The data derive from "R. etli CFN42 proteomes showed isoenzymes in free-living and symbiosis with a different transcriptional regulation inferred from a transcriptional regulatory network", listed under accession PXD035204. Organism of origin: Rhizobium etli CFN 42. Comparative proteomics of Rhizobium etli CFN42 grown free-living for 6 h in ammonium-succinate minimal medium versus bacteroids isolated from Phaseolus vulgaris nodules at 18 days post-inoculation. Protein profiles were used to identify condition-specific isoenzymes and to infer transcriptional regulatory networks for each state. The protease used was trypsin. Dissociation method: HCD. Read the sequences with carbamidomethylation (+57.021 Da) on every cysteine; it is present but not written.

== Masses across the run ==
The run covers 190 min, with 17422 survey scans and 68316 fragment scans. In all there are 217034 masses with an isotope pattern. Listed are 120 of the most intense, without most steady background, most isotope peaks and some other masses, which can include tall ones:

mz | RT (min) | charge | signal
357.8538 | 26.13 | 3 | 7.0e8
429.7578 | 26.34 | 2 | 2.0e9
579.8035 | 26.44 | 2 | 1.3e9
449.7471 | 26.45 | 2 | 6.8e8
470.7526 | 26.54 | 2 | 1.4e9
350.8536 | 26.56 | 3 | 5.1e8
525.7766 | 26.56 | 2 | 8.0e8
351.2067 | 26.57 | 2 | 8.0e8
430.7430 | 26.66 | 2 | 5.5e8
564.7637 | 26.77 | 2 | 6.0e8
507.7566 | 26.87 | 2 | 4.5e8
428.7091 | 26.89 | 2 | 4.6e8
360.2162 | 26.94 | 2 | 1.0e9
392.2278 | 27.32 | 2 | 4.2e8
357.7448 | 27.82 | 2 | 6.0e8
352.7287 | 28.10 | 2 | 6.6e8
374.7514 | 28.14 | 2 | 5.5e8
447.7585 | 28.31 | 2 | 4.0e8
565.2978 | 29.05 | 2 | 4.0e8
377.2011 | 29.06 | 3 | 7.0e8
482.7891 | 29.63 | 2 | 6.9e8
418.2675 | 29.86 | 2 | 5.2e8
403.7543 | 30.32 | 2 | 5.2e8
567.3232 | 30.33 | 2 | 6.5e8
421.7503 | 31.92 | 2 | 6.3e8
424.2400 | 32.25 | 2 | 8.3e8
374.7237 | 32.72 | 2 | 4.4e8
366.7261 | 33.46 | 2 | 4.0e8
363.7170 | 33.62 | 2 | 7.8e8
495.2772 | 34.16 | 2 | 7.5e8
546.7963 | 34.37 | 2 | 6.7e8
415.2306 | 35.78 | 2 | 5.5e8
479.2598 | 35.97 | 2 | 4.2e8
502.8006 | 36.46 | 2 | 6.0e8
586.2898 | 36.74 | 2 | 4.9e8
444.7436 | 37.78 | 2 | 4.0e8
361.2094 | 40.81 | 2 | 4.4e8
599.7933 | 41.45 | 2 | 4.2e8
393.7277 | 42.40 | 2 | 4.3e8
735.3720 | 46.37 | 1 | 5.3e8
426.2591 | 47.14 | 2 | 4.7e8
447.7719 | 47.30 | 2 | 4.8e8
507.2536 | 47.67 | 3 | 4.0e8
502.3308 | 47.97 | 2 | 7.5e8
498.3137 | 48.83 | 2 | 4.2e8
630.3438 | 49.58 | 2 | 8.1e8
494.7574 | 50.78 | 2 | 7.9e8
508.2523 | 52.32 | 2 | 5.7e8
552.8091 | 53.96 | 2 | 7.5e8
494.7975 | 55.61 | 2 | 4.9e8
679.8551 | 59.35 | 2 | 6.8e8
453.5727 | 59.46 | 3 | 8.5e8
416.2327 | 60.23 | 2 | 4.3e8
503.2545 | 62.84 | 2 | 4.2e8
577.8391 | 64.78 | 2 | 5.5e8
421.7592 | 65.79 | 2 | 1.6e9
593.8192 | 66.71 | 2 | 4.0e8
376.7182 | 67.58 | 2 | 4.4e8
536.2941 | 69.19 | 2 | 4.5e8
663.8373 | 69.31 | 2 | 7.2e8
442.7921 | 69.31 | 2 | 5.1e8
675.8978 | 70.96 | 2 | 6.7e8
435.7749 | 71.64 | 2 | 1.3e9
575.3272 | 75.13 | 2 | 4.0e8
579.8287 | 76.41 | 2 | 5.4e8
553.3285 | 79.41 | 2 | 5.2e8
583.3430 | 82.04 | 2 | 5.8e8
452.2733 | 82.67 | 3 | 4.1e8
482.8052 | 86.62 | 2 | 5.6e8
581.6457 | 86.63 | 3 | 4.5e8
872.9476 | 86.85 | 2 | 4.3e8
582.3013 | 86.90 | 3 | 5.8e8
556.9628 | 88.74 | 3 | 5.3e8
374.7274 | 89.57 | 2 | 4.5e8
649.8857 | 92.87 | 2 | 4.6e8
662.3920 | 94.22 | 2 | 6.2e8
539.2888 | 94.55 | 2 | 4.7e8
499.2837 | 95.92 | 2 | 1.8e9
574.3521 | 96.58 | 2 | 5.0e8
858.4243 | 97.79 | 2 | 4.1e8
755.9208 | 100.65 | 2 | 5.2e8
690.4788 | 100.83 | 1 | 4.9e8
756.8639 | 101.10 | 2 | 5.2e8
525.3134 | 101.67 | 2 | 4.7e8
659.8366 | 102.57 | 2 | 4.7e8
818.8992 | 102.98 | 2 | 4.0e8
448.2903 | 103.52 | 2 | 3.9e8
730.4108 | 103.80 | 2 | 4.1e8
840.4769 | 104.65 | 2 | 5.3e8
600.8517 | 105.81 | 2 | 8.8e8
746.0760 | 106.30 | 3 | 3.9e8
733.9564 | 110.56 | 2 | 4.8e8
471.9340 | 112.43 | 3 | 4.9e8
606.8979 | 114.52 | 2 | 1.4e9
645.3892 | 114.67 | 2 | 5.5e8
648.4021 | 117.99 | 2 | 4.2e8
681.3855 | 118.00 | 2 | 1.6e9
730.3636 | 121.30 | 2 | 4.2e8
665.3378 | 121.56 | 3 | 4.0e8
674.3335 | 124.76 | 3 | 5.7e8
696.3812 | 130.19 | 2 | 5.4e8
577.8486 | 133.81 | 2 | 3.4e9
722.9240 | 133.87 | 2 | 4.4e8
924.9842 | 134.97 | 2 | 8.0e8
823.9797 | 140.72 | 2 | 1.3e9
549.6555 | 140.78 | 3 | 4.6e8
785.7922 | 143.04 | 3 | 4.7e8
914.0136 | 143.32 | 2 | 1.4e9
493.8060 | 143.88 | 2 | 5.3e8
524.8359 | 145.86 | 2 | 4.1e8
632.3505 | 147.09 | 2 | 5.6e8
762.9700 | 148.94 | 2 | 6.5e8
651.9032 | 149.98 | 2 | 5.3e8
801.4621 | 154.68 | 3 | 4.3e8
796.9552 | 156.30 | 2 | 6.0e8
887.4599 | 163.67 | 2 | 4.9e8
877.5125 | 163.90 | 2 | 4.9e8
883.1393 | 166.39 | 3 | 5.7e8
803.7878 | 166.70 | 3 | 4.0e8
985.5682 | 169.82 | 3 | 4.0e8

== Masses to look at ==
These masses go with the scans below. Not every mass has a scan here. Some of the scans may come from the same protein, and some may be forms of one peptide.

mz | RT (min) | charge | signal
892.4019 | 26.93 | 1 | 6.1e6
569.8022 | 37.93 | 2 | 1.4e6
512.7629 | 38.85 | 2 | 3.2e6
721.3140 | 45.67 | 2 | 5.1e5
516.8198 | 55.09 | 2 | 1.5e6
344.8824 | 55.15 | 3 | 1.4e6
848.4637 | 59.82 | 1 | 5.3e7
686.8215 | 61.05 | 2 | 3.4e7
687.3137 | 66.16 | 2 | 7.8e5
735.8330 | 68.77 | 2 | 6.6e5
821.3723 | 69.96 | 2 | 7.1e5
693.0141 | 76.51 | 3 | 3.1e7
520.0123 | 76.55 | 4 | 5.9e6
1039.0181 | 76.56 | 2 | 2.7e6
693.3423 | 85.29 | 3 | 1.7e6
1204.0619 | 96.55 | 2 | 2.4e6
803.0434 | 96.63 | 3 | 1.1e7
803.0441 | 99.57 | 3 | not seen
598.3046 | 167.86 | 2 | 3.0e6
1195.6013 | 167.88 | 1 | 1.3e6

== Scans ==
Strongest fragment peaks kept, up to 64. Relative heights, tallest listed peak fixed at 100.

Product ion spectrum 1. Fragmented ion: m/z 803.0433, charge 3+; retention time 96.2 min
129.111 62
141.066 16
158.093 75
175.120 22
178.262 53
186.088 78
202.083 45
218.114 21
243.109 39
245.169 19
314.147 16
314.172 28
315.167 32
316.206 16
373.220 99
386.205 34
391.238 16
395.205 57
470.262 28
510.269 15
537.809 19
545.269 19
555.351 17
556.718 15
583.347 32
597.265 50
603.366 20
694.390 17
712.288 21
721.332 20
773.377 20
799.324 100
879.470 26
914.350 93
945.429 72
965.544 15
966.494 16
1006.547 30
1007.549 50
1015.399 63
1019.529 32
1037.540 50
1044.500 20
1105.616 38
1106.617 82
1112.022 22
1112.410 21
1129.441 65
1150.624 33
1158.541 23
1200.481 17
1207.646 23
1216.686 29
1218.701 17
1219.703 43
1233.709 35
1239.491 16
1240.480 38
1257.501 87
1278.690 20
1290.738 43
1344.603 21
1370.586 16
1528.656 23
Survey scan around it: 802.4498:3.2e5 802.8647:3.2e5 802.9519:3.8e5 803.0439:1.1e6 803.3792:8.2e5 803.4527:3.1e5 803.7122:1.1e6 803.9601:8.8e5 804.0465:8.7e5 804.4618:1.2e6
Plausible peptides:
1. NAGATLTHISAIGANTDSDSDYGR, probability 0.99
Protein: Probable NADH dehydrogenase/NADH dehydrogenase (Ubiquinone) protein (RHE_CH00312, Q2KDF2)
Interpreted peaks:
* 158.093 = a2
* 175.120 = y1
* 186.088 = b2
* 243.109 = b3
* 314.147 = b4
* 395.205 = y3
* 510.269 = b6-H2O
* 597.265 = y5
* 712.288 = y6
* 799.324 = y7
* 879.470 = b9
* 914.350 = y8
* 966.494 = b10
* 1015.399 = y9
* 1019.529 = b11-H2O
* 1037.540 = b11
* 1112.410 = y10-NH3
* 1129.441 = y10
* 1150.624 = b12
* 1200.481 = y11
* 1207.646 = b13
* 1239.491 = y12-H2O
* 1240.480 = y12-NH3
* 1257.501 = y12
* 1278.690 = b14
* 1370.586 = y13
* 1528.656 = y15

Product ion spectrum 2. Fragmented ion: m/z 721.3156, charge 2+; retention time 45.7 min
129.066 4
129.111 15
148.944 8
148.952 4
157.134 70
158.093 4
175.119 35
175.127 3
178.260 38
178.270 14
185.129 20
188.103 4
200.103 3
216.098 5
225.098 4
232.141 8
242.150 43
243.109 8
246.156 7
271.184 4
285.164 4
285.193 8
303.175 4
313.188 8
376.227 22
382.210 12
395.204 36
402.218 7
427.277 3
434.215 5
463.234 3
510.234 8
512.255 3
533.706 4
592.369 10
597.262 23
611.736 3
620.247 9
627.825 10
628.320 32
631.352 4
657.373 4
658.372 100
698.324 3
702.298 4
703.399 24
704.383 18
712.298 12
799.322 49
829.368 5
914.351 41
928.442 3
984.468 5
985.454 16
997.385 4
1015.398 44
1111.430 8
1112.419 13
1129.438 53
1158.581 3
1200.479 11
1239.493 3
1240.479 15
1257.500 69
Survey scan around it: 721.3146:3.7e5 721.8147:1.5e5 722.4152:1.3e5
Against scan 1, the neutral mass is about 965.49 Da lighter. Recurring here: scan 1's y5, y6, y7, y8, y9, y10, y11 and y12. Shifted by that mass: scan 1's b12 to 185.129 (b2 here), b13 to 242.150 (b3 here).
Plausible peptides:
1. AIGANTDSDSDYGR, probability 0.99
Protein: Probable NADH dehydrogenase/NADH dehydrogenase (Ubiquinone) protein (RHE_CH00312, Q2KDF2)
Interpreted peaks:
* 129.066 = int GA
* 157.134 = a2
* 158.093 = y1-NH3
* 175.119 = y1
* 185.129 = b2
* 188.103 = int NT-CO
* 216.098 = int NT
* 232.141 = y2
* 242.150 = b3
* 243.109 = int GAN
* 285.193 = a4
* 313.188 = b4
* 395.204 = y3
* 510.234 = y4
* 597.262 = y5
* 620.247 = y12-H2O 2+
* 712.298 = y6
* 799.322 = y7
* 914.351 = y8
* 997.385 = y9-H2O
* 1015.398 = y9
* 1111.430 = y10-H2O
* 1112.419 = y10-NH3
* 1129.438 = y10
* 1200.479 = y11
* 1239.493 = y12-H2O
* 1240.479 = y12-NH3
* 1257.500 = y12

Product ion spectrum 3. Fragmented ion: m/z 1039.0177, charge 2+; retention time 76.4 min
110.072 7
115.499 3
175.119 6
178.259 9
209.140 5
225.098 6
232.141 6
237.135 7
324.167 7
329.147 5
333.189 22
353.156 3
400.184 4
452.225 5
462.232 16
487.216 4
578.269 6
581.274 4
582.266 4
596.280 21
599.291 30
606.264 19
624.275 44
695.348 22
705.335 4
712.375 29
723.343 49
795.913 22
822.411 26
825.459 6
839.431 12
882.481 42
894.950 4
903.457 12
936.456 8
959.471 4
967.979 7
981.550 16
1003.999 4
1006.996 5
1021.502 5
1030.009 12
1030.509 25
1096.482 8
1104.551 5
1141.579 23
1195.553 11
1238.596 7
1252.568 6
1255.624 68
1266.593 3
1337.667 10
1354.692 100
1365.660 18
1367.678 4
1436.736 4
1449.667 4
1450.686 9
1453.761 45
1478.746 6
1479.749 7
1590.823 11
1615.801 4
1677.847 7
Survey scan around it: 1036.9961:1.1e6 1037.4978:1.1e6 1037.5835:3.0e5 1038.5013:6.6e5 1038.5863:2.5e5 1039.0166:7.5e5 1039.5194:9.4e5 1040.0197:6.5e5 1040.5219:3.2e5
Plausible peptides:
1. AAEGASHVVNCVGILHETGR, probability 0.99
Protein: Probable NADH dehydrogenase/NADH dehydrogenase (Ubiquinone) protein (RHE_CH00312, Q2KDF2)
Interpreted peaks:
* 110.072 = imm(H)
* 175.119 = y1
* 209.140 = int HV-CO
* 225.098 = int SH
* 232.141 = y2
* 237.135 = int HV
* 324.167 = int SHV
* 329.147 = b4
* 333.189 = y3
* 353.156 = int GASH
* 400.184 = b5
* 462.232 = y4
* 487.216 = b6
* 582.266 = y5-NH3
* 596.280 = a7
* 599.291 = y5
* 606.264 = b7-H2O
* 624.275 = b7
* 695.348 = y6-NH3
* 705.335 = b8-H2O
* 712.375 = y6
* 723.343 = b8
* 795.913 = y14 2+
* 822.411 = b9
* 825.459 = y7
* 839.431 = y15 2+
* 882.481 = y8
* 894.950 = y17-NH3 2+
* 903.457 = y17 2+
* 936.456 = b10
* 959.471 = y18-NH3 2+
* 967.979 = y18 2+
* 981.550 = y9
* 1030.009 = parent-H2O 2+
* 1030.509 = parent-NH3 2+
* 1096.482 = b11
* 1141.579 = y10
* 1195.553 = b12
* 1238.596 = y11-NH3
* 1252.568 = b13
* 1255.624 = y11
* 1337.667 = y12-NH3
* 1354.692 = y12
* 1365.660 = b14
* 1436.736 = y13-NH3
* 1453.761 = y13
* 1478.746 = b15
* 1479.749 = b15 iso1
* 1590.823 = y14
* 1615.801 = b16
* 1677.847 = y15

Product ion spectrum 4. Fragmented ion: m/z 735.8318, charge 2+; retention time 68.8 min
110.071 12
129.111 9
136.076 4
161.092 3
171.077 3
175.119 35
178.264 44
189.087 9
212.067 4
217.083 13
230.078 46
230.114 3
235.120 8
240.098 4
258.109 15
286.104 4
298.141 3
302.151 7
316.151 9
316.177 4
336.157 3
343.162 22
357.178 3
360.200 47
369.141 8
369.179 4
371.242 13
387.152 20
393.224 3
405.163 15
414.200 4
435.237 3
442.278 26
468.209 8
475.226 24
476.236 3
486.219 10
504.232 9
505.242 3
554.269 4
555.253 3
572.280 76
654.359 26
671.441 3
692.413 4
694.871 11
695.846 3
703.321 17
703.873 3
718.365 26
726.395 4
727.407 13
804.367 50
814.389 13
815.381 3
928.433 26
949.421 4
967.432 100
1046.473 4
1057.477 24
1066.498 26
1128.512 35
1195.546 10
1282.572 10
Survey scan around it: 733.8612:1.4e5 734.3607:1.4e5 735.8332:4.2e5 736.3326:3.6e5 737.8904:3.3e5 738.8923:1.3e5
Plausible peptides:
1. TSSEVYTMPN(deam)GQR, probability 0.98
Protein: Uncharacterized protein (RHE_CH01069, Q2KBA9)
Interpreted peaks:
* 136.076 = imm(Y)
* 161.092 = a2
* 171.077 = b2-H2O
* 175.119 = y1
* 189.087 = b2
* 217.083 = int SE
* 258.109 = b3-H2O
* 298.141 = int SEV-H2O
* 316.151 = int SEV
* 360.200 = y3
* 387.152 = b4-H2O
* 405.163 = b4
* 475.226 = y4
* 476.236 = a5
* 486.219 = b5-H2O
* 504.232 = b5
* 555.253 = y5-NH3
* 572.280 = y5
* 703.321 = y6
* 804.367 = y7
* 949.421 = y8-H2O
* 967.432 = y8
* 1066.498 = y9
* 1195.546 = y10
* 1282.572 = y11

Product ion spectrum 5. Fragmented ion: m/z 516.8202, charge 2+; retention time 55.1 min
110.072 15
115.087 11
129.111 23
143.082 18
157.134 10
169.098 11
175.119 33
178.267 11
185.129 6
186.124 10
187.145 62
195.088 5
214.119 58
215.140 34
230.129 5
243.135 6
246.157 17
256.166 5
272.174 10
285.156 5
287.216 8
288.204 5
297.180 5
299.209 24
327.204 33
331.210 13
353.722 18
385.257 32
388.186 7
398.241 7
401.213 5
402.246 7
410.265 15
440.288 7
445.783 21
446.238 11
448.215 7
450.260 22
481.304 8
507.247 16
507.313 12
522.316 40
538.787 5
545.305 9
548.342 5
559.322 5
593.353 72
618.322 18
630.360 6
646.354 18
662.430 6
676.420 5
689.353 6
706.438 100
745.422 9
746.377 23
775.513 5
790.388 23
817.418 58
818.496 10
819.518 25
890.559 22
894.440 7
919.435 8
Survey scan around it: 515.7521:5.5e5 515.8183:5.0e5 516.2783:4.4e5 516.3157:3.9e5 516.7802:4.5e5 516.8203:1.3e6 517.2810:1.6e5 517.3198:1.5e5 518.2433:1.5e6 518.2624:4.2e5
Plausible peptides:
1. AAAIIAHPLR, probability 0.99
Protein: Hypothetical conserved protein (RHE_CH03338, Q2K4Y5)
Interpreted peaks:
* 110.072 = imm(H)
* 115.087 = a2
* 143.082 = b2
* 157.134 = int AI-CO
* 175.119 = y1
* 185.129 = int AI
* 186.124 = a3
* 214.119 = b3
* 256.166 = int AAI
* 288.204 = y2
* 297.180 = y5 2+
* 299.209 = a4
* 327.204 = b4
* 353.722 = y6 2+
* 385.257 = y3
* 410.265 = y7 2+
* 440.288 = b5
* 445.783 = y8 2+
* 481.304 = y9 2+
* 522.316 = y4
* 593.353 = y5
* 706.438 = y6
* 819.518 = y7
* 890.559 = y8

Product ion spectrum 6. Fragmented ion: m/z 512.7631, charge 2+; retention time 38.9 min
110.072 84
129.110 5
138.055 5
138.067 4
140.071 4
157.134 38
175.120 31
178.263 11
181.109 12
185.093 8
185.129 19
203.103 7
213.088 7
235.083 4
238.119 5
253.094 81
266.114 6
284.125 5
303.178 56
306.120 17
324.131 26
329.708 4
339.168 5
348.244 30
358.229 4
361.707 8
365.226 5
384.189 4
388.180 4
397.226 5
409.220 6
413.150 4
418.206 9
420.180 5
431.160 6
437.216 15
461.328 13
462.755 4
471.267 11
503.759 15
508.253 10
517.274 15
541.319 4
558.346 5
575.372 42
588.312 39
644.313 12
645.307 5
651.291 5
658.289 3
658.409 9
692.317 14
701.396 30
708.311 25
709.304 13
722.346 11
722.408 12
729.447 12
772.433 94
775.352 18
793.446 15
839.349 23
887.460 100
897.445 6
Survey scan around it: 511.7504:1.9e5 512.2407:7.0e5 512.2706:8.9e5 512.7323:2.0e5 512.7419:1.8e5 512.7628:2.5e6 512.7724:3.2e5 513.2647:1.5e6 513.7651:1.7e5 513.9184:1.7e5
Plausible peptides:
1. HDALAVDAGR, probability 0.99
Protein: Hypothetical conserved protein (RHE_CH03338, Q2K4Y5)
Interpreted peaks:
* 110.072 = imm(H)
* 157.134 = int AL-CO
* 175.120 = y1
* 185.129 = int AL
* 235.083 = b2-H2O
* 253.094 = b2
* 303.178 = y3
* 306.120 = b3-H2O
* 324.131 = b3
* 409.220 = a4
* 418.206 = y4
* 437.216 = b4
* 503.759 = parent-H2O 2+
* 508.253 = b5
* 517.274 = y5
* 588.312 = y6
* 701.396 = y7
* 722.346 = b7
* 772.433 = y8
* 887.460 = y9

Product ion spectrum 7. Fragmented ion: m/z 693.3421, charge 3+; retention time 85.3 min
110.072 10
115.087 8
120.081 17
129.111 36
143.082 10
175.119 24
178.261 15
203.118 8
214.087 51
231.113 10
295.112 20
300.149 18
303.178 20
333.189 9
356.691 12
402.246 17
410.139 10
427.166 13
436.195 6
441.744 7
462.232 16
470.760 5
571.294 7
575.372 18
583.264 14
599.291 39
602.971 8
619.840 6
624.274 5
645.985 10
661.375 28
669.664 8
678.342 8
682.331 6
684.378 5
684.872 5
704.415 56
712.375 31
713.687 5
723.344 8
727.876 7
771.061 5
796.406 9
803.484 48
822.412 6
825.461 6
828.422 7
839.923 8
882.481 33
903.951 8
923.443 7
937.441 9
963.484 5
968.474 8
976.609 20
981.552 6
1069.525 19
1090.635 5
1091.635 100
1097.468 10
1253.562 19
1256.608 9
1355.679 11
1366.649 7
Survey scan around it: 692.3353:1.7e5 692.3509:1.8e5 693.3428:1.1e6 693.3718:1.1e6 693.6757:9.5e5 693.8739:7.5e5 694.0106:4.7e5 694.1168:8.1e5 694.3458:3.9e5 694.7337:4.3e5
Relative to scan 3, the neutral mass is about 0.98 Da heavier. The peaks in common include that scan's y1, y3, y4, y5, y6, y7, y8 and y9. Shifted by that mass: that scan's b10 to 937.441, b11 to 1097.468, b13 to 1253.562, b14 to 1366.649, y11 to 1256.608.
Plausible peptides:
1. AAEGASHVVN(deam)CVGILHETGR, probability 0.99
Protein: Probable NADH dehydrogenase/NADH dehydrogenase (Ubiquinone) protein (RHE_CH00312, Q2KDF2)
Interpreted peaks:
* 110.072 = imm(H)
* 115.087 = a2
* 143.082 = b2
* 175.119 = y1
* 300.149 = y5 2+
* 333.189 = y3
* 356.691 = y6 2+
* 441.744 = y8 2+
* 462.232 = y4
* 571.294 = y10 2+
* 599.291 = y5
* 602.971 = y17 3+
* 624.274 = b7
* 645.985 = y18 3+
* 669.664 = y19 3+
* 678.342 = y12 2+
* 712.375 = y6
* 723.344 = b8
* 727.876 = y13 2+
* 796.406 = y14 2+
* 822.412 = b9
* 825.461 = y7
* 839.923 = y15 2+
* 882.481 = y8
* 903.951 = y17 2+
* 937.441 = b10
* 968.474 = y18 2+
* 981.552 = y9
* 1097.468 = b11
* 1253.562 = b13
* 1256.608 = y11
* 1355.679 = y12
* 1366.649 = b14

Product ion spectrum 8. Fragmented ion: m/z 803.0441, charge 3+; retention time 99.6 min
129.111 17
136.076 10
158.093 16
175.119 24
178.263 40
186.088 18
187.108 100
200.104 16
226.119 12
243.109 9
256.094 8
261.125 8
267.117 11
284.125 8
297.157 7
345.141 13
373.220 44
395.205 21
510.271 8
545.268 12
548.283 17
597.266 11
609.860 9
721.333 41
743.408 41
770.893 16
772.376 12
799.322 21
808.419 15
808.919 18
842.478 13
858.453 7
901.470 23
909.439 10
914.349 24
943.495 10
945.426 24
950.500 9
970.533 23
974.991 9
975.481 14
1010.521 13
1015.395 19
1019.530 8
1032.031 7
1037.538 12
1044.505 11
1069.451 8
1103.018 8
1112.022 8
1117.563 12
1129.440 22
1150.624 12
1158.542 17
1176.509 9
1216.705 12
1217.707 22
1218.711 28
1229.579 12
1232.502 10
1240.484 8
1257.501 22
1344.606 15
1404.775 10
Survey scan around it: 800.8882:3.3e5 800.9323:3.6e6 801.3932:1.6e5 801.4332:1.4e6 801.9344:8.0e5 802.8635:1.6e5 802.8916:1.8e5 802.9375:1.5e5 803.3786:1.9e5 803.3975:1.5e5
Same precursor as scan 1, but 3 min later. Shared peaks include scan 1's y1, y3, y5, y7, y8, y9, y10 and y12.
Plausible peptides:
1. NAGATLTHISAIGANTDSDSDYGR, probability 0.90
Protein: Probable NADH dehydrogenase/NADH dehydrogenase (Ubiquinone) protein (RHE_CH00312, Q2KDF2)
Interpreted peaks:
* 136.076 = imm(Y)
* 158.093 = a2
* 175.119 = y1
* 186.088 = b2
* 200.104 = int AGA
* 243.109 = b3
* 395.205 = y3
* 510.271 = b6-H2O
* 597.266 = y5
* 799.322 = y7
* 914.349 = y8
* 1015.395 = y9
* 1019.530 = b11-H2O
* 1037.538 = b11
* 1103.018 = y22-NH3 2+
* 1129.440 = y10
* 1150.624 = b12
* 1240.484 = y12-NH3
* 1257.501 = y12

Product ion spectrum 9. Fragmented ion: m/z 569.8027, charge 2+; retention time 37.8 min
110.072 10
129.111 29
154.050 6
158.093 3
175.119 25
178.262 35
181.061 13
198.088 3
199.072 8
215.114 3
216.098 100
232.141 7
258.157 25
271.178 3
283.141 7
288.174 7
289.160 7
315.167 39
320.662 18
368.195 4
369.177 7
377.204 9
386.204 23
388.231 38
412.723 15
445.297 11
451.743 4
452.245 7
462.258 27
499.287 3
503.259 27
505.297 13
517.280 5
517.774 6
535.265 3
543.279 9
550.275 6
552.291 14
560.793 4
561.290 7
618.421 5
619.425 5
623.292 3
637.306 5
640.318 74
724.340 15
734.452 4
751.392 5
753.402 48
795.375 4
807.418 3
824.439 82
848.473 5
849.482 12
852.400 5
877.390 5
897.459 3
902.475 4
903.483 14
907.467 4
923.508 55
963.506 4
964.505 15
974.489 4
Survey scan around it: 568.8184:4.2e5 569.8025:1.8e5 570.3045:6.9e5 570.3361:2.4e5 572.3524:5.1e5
Plausible peptides:
1. SQVALHDGVGR, probability 0.99
Protein: Uncharacterized protein (RHE_CH01069, Q2KBA9)
Interpreted peaks:
* 110.072 = imm(H)
* 158.093 = y1-NH3
* 175.119 = y1
* 198.088 = b2-H2O
* 199.072 = b2-NH3
* 215.114 = y2-NH3
* 216.098 = b2
* 232.141 = y2
* 315.167 = b3
* 320.662 = y6 2+
* 368.195 = b4-H2O
* 369.177 = b4-NH3
* 377.204 = y7 2+
* 386.204 = b4
* 388.231 = y4
* 412.723 = y8 2+
* 462.258 = y9 2+
* 499.287 = b5
* 503.259 = y5
* 517.280 = y10-H2O 2+
* 517.774 = y10-NH3 2+
* 560.793 = parent-H2O 2+
* 561.290 = parent-NH3 2+
* 623.292 = y6-NH3
* 640.318 = y6
* 753.402 = y7
* 807.418 = y8-NH3
* 824.439 = y8
* 907.467 = b9
* 923.508 = y9

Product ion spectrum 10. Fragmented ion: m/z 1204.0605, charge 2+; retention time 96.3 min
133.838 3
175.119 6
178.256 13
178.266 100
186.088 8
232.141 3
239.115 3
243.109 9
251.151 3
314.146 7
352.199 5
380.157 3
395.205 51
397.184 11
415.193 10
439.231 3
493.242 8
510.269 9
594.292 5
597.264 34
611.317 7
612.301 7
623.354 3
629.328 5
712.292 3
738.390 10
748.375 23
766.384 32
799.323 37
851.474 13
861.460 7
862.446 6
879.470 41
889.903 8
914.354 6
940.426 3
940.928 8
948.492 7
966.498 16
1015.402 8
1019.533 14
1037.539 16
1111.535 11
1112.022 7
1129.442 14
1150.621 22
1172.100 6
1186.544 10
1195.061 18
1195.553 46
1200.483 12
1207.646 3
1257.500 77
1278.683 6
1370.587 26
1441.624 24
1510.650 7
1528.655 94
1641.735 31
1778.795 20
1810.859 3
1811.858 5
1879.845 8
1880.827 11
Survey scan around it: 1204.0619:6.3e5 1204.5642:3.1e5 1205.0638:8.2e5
The same neutral mass as scan 1, in a different charge state and at about the same time. Shared peaks include scan 1's y7, y8, y9, y10, y11, y12, y13 and y15.
Plausible peptides:
1. NAGATLTHISAIGANTDSDSDYGR, probability 0.99
Protein: Probable NADH dehydrogenase/NADH dehydrogenase (Ubiquinone) protein (RHE_CH00312, Q2KDF2)
Interpreted peaks:
* 175.119 = y1
* 186.088 = b2
* 232.141 = y2
* 239.115 = int TH
* 243.109 = b3
* 251.151 = int HI
* 314.146 = b4
* 352.199 = int LTH
* 395.205 = y3
* 397.184 = b5-H2O
* 415.193 = b5
* 439.231 = int THIS
* 510.269 = b6-H2O
* 597.264 = y5
* 611.317 = b7-H2O
* 612.301 = b7-NH3
* 629.328 = b7
* 712.292 = y6
* 738.390 = b16-H2O 2+
* 748.375 = b8-H2O
* 766.384 = b8
* 799.323 = y7
* 851.474 = a9
* 861.460 = b9-H2O
* 862.446 = b9-NH3
* 879.470 = b9
* 889.903 = y17 2+
* 914.354 = y8
* 940.426 = y18 2+
* 940.928 = b20-NH3 2+
* 948.492 = b10-H2O
* 966.498 = b10
* 1015.402 = y9
* 1019.533 = b11-H2O
* 1037.539 = b11
* 1129.442 = y10
* 1150.621 = b12
* 1195.061 = parent-H2O 2+
* 1195.553 = parent-NH3 2+
* 1200.483 = y11
* 1207.646 = b13
* 1257.500 = y12
* 1278.683 = b14
* 1370.587 = y13
* 1441.624 = y14
* 1510.650 = y15-H2O
* 1528.655 = y15
* 1641.735 = y16
* 1778.795 = y17
* 1810.859 = b19
* 1811.858 = b19 iso1
* 1879.845 = y18

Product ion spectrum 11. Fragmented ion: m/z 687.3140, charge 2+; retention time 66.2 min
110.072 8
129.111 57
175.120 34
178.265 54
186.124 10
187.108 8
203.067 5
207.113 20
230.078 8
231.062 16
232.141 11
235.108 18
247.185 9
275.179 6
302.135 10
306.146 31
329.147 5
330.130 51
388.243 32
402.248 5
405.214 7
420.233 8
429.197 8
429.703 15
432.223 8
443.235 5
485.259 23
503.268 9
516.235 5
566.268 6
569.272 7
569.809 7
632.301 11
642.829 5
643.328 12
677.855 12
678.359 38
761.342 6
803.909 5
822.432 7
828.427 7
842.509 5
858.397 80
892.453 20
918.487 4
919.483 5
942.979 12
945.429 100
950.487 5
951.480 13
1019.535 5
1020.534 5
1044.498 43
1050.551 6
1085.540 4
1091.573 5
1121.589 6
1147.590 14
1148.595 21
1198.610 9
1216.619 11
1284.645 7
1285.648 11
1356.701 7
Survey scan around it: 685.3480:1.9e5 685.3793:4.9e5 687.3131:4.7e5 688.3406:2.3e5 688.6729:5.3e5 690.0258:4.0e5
Plausible peptides:
1. DN(deam)VVSPEAEAEGR, probability 0.98
Protein: Probable NADH dehydrogenase/NADH dehydrogenase (Ubiquinone) protein (RHE_CH00312, Q2KDF2)
Interpreted peaks:
* 175.120 = y1
* 187.108 = int VS
* 203.067 = a2
* 231.062 = b2
* 232.141 = y2
* 302.135 = a3
* 330.130 = b3
* 429.197 = b4
* 429.703 = y8 2+
* 432.223 = y4
* 516.235 = b5
* 632.301 = y6
* 761.342 = y7
* 858.397 = y8
* 945.429 = y9
* 1044.498 = y10

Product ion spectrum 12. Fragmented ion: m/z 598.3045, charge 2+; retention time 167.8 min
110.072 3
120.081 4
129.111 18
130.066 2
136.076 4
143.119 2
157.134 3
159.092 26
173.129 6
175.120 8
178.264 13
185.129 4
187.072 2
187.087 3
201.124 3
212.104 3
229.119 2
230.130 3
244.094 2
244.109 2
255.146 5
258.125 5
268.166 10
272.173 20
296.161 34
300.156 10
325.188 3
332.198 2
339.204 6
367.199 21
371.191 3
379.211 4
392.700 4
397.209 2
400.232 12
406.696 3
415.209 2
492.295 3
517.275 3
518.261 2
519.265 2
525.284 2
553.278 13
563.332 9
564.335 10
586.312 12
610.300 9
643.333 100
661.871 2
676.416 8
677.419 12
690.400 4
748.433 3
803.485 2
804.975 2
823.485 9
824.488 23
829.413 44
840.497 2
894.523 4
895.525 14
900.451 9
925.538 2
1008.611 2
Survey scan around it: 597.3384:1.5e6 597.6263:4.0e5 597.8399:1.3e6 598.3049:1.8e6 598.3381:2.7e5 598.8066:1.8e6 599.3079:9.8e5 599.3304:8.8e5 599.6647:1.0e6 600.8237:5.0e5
Plausible peptides:
1. (pyro)-QALAWGWQPR, probability 0.99
Protein: Probable nucleoside-diphosphate-sugar epimerase protein (RHE_CH00760, Q2KC62)
Interpreted peaks:
* 157.134 = int AL-CO
* 159.092 = imm(W)
* 175.120 = y1
* 185.129 = int AL
* 230.130 = int AW-CO
* 244.109 = int WG
* 255.146 = y2-NH3
* 258.125 = int AW
* 268.166 = a3
* 272.173 = y2
* 296.161 = b3
* 339.204 = a4
* 367.199 = b4
* 400.232 = y3
* 406.696 = y6-NH3 2+
* 415.209 = y6 2+
* 525.284 = a5
* 553.278 = b5
* 586.312 = y4
* 610.300 = b6
* 643.333 = y5
* 829.413 = y6
* 900.451 = y7
Probable co-eluting peptide: ADLAFIAIGFR, charge 2, m/z 597.34; its peaks: b2 187.072, b3 300.156, b4 371.191, y3 379.211, y4 492.295, b5 518.261, y5 563.332, y6 676.416, y7 823.485, y8 894.523

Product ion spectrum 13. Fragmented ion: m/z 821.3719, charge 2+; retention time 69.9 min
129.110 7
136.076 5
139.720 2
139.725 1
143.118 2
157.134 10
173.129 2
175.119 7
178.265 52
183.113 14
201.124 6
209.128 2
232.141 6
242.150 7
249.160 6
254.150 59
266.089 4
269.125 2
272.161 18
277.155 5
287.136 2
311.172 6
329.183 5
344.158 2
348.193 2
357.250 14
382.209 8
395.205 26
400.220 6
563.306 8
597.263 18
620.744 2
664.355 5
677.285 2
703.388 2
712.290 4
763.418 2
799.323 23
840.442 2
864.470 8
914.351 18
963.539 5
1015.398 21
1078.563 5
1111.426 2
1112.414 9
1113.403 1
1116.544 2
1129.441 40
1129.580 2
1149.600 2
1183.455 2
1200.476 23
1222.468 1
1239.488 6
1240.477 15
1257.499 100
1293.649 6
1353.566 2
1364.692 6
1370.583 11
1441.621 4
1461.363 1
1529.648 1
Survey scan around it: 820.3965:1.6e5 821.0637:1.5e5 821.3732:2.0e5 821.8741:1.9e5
Compared with scan 2, this peptide measures about 200.11 Da heavier. Shared peaks include that scan's y5, y6, y7, y8, y9, y10, y11 and y12.
Plausible peptides:
1. ISAIGANTDSDSDYGR, probability 0.99
Protein: Probable NADH dehydrogenase/NADH dehydrogenase (Ubiquinone) protein (RHE_CH00312, Q2KDF2)
Interpreted peaks:
* 136.076 = imm(Y)
* 173.129 = a2
* 175.119 = y1
* 183.113 = b2-H2O
* 201.124 = b2
* 232.141 = y2
* 242.150 = int AIG
* 254.150 = b3-H2O
* 269.125 = int ANT-H2O
* 272.161 = b3
* 287.136 = int ANT
* 329.183 = int SAIG
* 344.158 = int GANT
* 395.205 = y3
* 597.263 = y5
* 620.744 = y12-NH3 2+
* 677.285 = y13-NH3 2+
* 712.290 = y6
* 799.323 = y7
* 914.351 = y8
* 1015.398 = y9
* 1111.426 = y10-H2O
* 1112.414 = y10-NH3
* 1129.441 = y10
* 1183.455 = y11-NH3
* 1200.476 = y11
* 1239.488 = y12-H2O
* 1240.477 = y12-NH3
* 1257.499 = y12
* 1353.566 = y13-NH3
* 1370.583 = y13
* 1441.621 = y14

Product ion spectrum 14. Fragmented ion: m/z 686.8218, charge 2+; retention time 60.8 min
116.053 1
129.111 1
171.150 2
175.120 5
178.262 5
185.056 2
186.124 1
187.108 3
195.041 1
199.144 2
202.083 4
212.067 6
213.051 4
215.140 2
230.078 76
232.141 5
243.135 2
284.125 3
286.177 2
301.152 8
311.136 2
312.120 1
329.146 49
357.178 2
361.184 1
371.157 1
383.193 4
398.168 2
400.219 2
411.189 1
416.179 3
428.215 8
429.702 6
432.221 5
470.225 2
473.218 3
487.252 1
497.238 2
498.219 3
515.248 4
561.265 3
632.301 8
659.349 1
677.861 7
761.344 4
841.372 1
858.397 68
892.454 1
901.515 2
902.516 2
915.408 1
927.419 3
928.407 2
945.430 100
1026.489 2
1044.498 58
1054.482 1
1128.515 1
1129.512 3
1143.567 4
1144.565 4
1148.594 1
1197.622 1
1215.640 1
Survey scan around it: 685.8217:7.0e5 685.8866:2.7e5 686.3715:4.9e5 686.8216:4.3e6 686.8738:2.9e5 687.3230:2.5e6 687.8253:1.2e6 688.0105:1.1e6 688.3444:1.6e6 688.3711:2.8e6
Relative to scan 11, the neutral mass is about 0.98 Da lighter. Recurring here: that scan's y2, y4, y6, y7, y8, y8 2+, y9 and y10. Moved by the same mass: that scan's b2 to 230.078, b3 to 329.146, b4 to 428.215, b5 to 515.248.
Plausible peptides:
1. DNVVSPEAEAEGR, probability 0.99
Protein: Probable NADH dehydrogenase/NADH dehydrogenase (Ubiquinone) protein (RHE_CH00312, Q2KDF2)
Interpreted peaks:
* 171.150 = int VV-CO
* 175.120 = y1
* 187.108 = int VS
* 199.144 = int VV
* 202.083 = a2
* 212.067 = b2-H2O
* 213.051 = b2-NH3
* 230.078 = b2
* 232.141 = y2
* 286.177 = int VVS
* 301.152 = a3
* 311.136 = b3-H2O
* 312.120 = b3-NH3
* 329.146 = b3
* 361.184 = y3
* 400.219 = a4
* 411.189 = b4-NH3
* 428.215 = b4
* 429.702 = y8 2+
* 432.221 = y4
* 473.218 = y9 2+
* 487.252 = a5
* 497.238 = b5-H2O
* 498.219 = b5-NH3
* 515.248 = b5
* 561.265 = y5
* 632.301 = y6
* 761.344 = y7
* 841.372 = y8-NH3
* 858.397 = y8
* 927.419 = y9-H2O
* 928.407 = y9-NH3
* 945.430 = y9
* 1026.489 = y10-H2O
* 1044.498 = y10
* 1143.567 = y11
* 1144.565 = y11 iso1

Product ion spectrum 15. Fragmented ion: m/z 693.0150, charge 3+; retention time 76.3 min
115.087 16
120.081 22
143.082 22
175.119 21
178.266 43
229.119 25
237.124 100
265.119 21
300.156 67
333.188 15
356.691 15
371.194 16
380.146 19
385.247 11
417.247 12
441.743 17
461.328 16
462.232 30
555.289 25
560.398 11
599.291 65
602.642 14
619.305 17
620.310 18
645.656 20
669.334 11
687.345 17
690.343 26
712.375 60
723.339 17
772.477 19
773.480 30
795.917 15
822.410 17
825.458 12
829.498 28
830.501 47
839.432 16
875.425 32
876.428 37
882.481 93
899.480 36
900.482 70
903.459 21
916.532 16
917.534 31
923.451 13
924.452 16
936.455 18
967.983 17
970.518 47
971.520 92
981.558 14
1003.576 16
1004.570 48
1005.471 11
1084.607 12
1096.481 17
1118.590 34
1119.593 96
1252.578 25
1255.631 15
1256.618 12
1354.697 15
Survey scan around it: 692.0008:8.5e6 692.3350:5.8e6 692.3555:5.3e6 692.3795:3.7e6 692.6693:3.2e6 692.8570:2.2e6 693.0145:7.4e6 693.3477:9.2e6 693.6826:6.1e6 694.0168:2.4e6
The same neutral mass as scan 3, in a different charge state and at about the same time. The peaks in common include scan 3's y8, y9, y11, y12, y14 2+, y15 2+, y17 2+ and y18 2+.
Plausible peptides:
1. AAEGASHVVNCVGILHETGR, probability 0.99
Protein: Probable NADH dehydrogenase/NADH dehydrogenase (Ubiquinone) protein (RHE_CH00312, Q2KDF2)
Interpreted peaks:
* 115.087 = a2
* 143.082 = b2
* 175.119 = y1
* 333.188 = y3
* 356.691 = y6 2+
* 441.743 = y8 2+
* 462.232 = y4
* 599.291 = y5
* 602.642 = y17 3+
* 619.305 = y11-H2O 2+
* 645.656 = y18 3+
* 669.334 = y12-NH3 2+
* 687.345 = parent-NH3 3+
* 712.375 = y6
* 723.339 = b8
* 795.917 = y14 2+
* 822.410 = b9
* 825.458 = y7
* 839.432 = y15 2+
* 882.481 = y8
* 903.459 = y17 2+
* 923.451 = b18 2+
* 936.455 = b10
* 967.983 = y18 2+
* 981.558 = y9
* 1096.481 = b11
* 1252.578 = b13
* 1255.631 = y11
* 1354.697 = y12

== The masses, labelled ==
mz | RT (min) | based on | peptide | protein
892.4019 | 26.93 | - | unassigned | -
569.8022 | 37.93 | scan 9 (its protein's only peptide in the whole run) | SQVALHDGVGR | Uncharacterized protein (Q2KBA9) (rests on one peptide)
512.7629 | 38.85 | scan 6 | HDALAVDAGR | Hypothetical conserved protein (Q2K4Y5)
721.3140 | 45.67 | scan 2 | AIGANTDSDSDYGR | Probable NADH dehydrogenase/NADH dehydrogenase (Ubiquinone) protein (Q2KDF2)
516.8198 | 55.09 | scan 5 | AAAIIAHPLR | Hypothetical conserved protein (Q2K4Y5)
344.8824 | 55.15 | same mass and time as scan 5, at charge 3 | AAAIIAHPLR | Hypothetical conserved protein (Q2K4Y5)
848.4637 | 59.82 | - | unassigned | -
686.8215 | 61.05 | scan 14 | DNVVSPEAEAEGR | Probable NADH dehydrogenase/NADH dehydrogenase (Ubiquinone) protein (Q2KDF2)
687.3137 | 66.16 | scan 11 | DN(deam)VVSPEAEAEGR | Probable NADH dehydrogenase/NADH dehydrogenase (Ubiquinone) protein (Q2KDF2)
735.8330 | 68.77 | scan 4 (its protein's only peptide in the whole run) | TSSEVYTMPN(deam)GQR | Uncharacterized protein (Q2KBA9) (rests on one peptide)
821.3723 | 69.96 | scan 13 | ISAIGANTDSDSDYGR | Probable NADH dehydrogenase/NADH dehydrogenase (Ubiquinone) protein (Q2KDF2)
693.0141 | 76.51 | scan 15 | AAEGASHVVNCVGILHETGR | Probable NADH dehydrogenase/NADH dehydrogenase (Ubiquinone) protein (Q2KDF2)
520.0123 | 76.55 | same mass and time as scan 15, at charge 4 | AAEGASHVVNCVGILHETGR | Probable NADH dehydrogenase/NADH dehydrogenase (Ubiquinone) protein (Q2KDF2)
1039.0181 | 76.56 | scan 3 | AAEGASHVVNCVGILHETGR | Probable NADH dehydrogenase/NADH dehydrogenase (Ubiquinone) protein (Q2KDF2)
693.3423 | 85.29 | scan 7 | AAEGASHVVN(deam)CVGILHETGR | Probable NADH dehydrogenase/NADH dehydrogenase (Ubiquinone) protein (Q2KDF2)
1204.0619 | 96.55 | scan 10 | NAGATLTHISAIGANTDSDSDYGR | Probable NADH dehydrogenase/NADH dehydrogenase (Ubiquinone) protein (Q2KDF2)
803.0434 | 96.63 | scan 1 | NAGATLTHISAIGANTDSDSDYGR | Probable NADH dehydrogenase/NADH dehydrogenase (Ubiquinone) protein (Q2KDF2)
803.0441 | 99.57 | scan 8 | NAGATLTHISAIGANTDSDSDYGR | Probable NADH dehydrogenase/NADH dehydrogenase (Ubiquinone) protein (Q2KDF2)
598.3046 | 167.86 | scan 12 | (pyro)-QALAWGWQPR | Probable nucleoside-diphosphate-sugar epimerase protein (Q2KC62)
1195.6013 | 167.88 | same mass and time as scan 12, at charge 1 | (pyro)-QALAWGWQPR | Probable nucleoside-diphosphate-sugar epimerase protein (Q2KC62)

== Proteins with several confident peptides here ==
- Scans 1, 2, 3, 7, 8, 10, 11, 13, 14 and 15: 5 peptides of Probable NADH dehydrogenase/NADH dehydrogenase (Ubiquinone) protein (RHE_CH00312, Q2KDF2). These scans cover residues 72-91, 111-134 and 278-290 of its 326 residues.
- Scans 4 and 9: 2 peptides of Uncharacterized protein (RHE_CH01069, Q2KBA9). These scans cover residues 82-92 and 112-124 of its 221 residues.
- Scans 5 and 6: 2 peptides of Hypothetical conserved protein (RHE_CH03338, Q2K4Y5). These scans cover residues 31-40 and 323-332 of its 332 residues.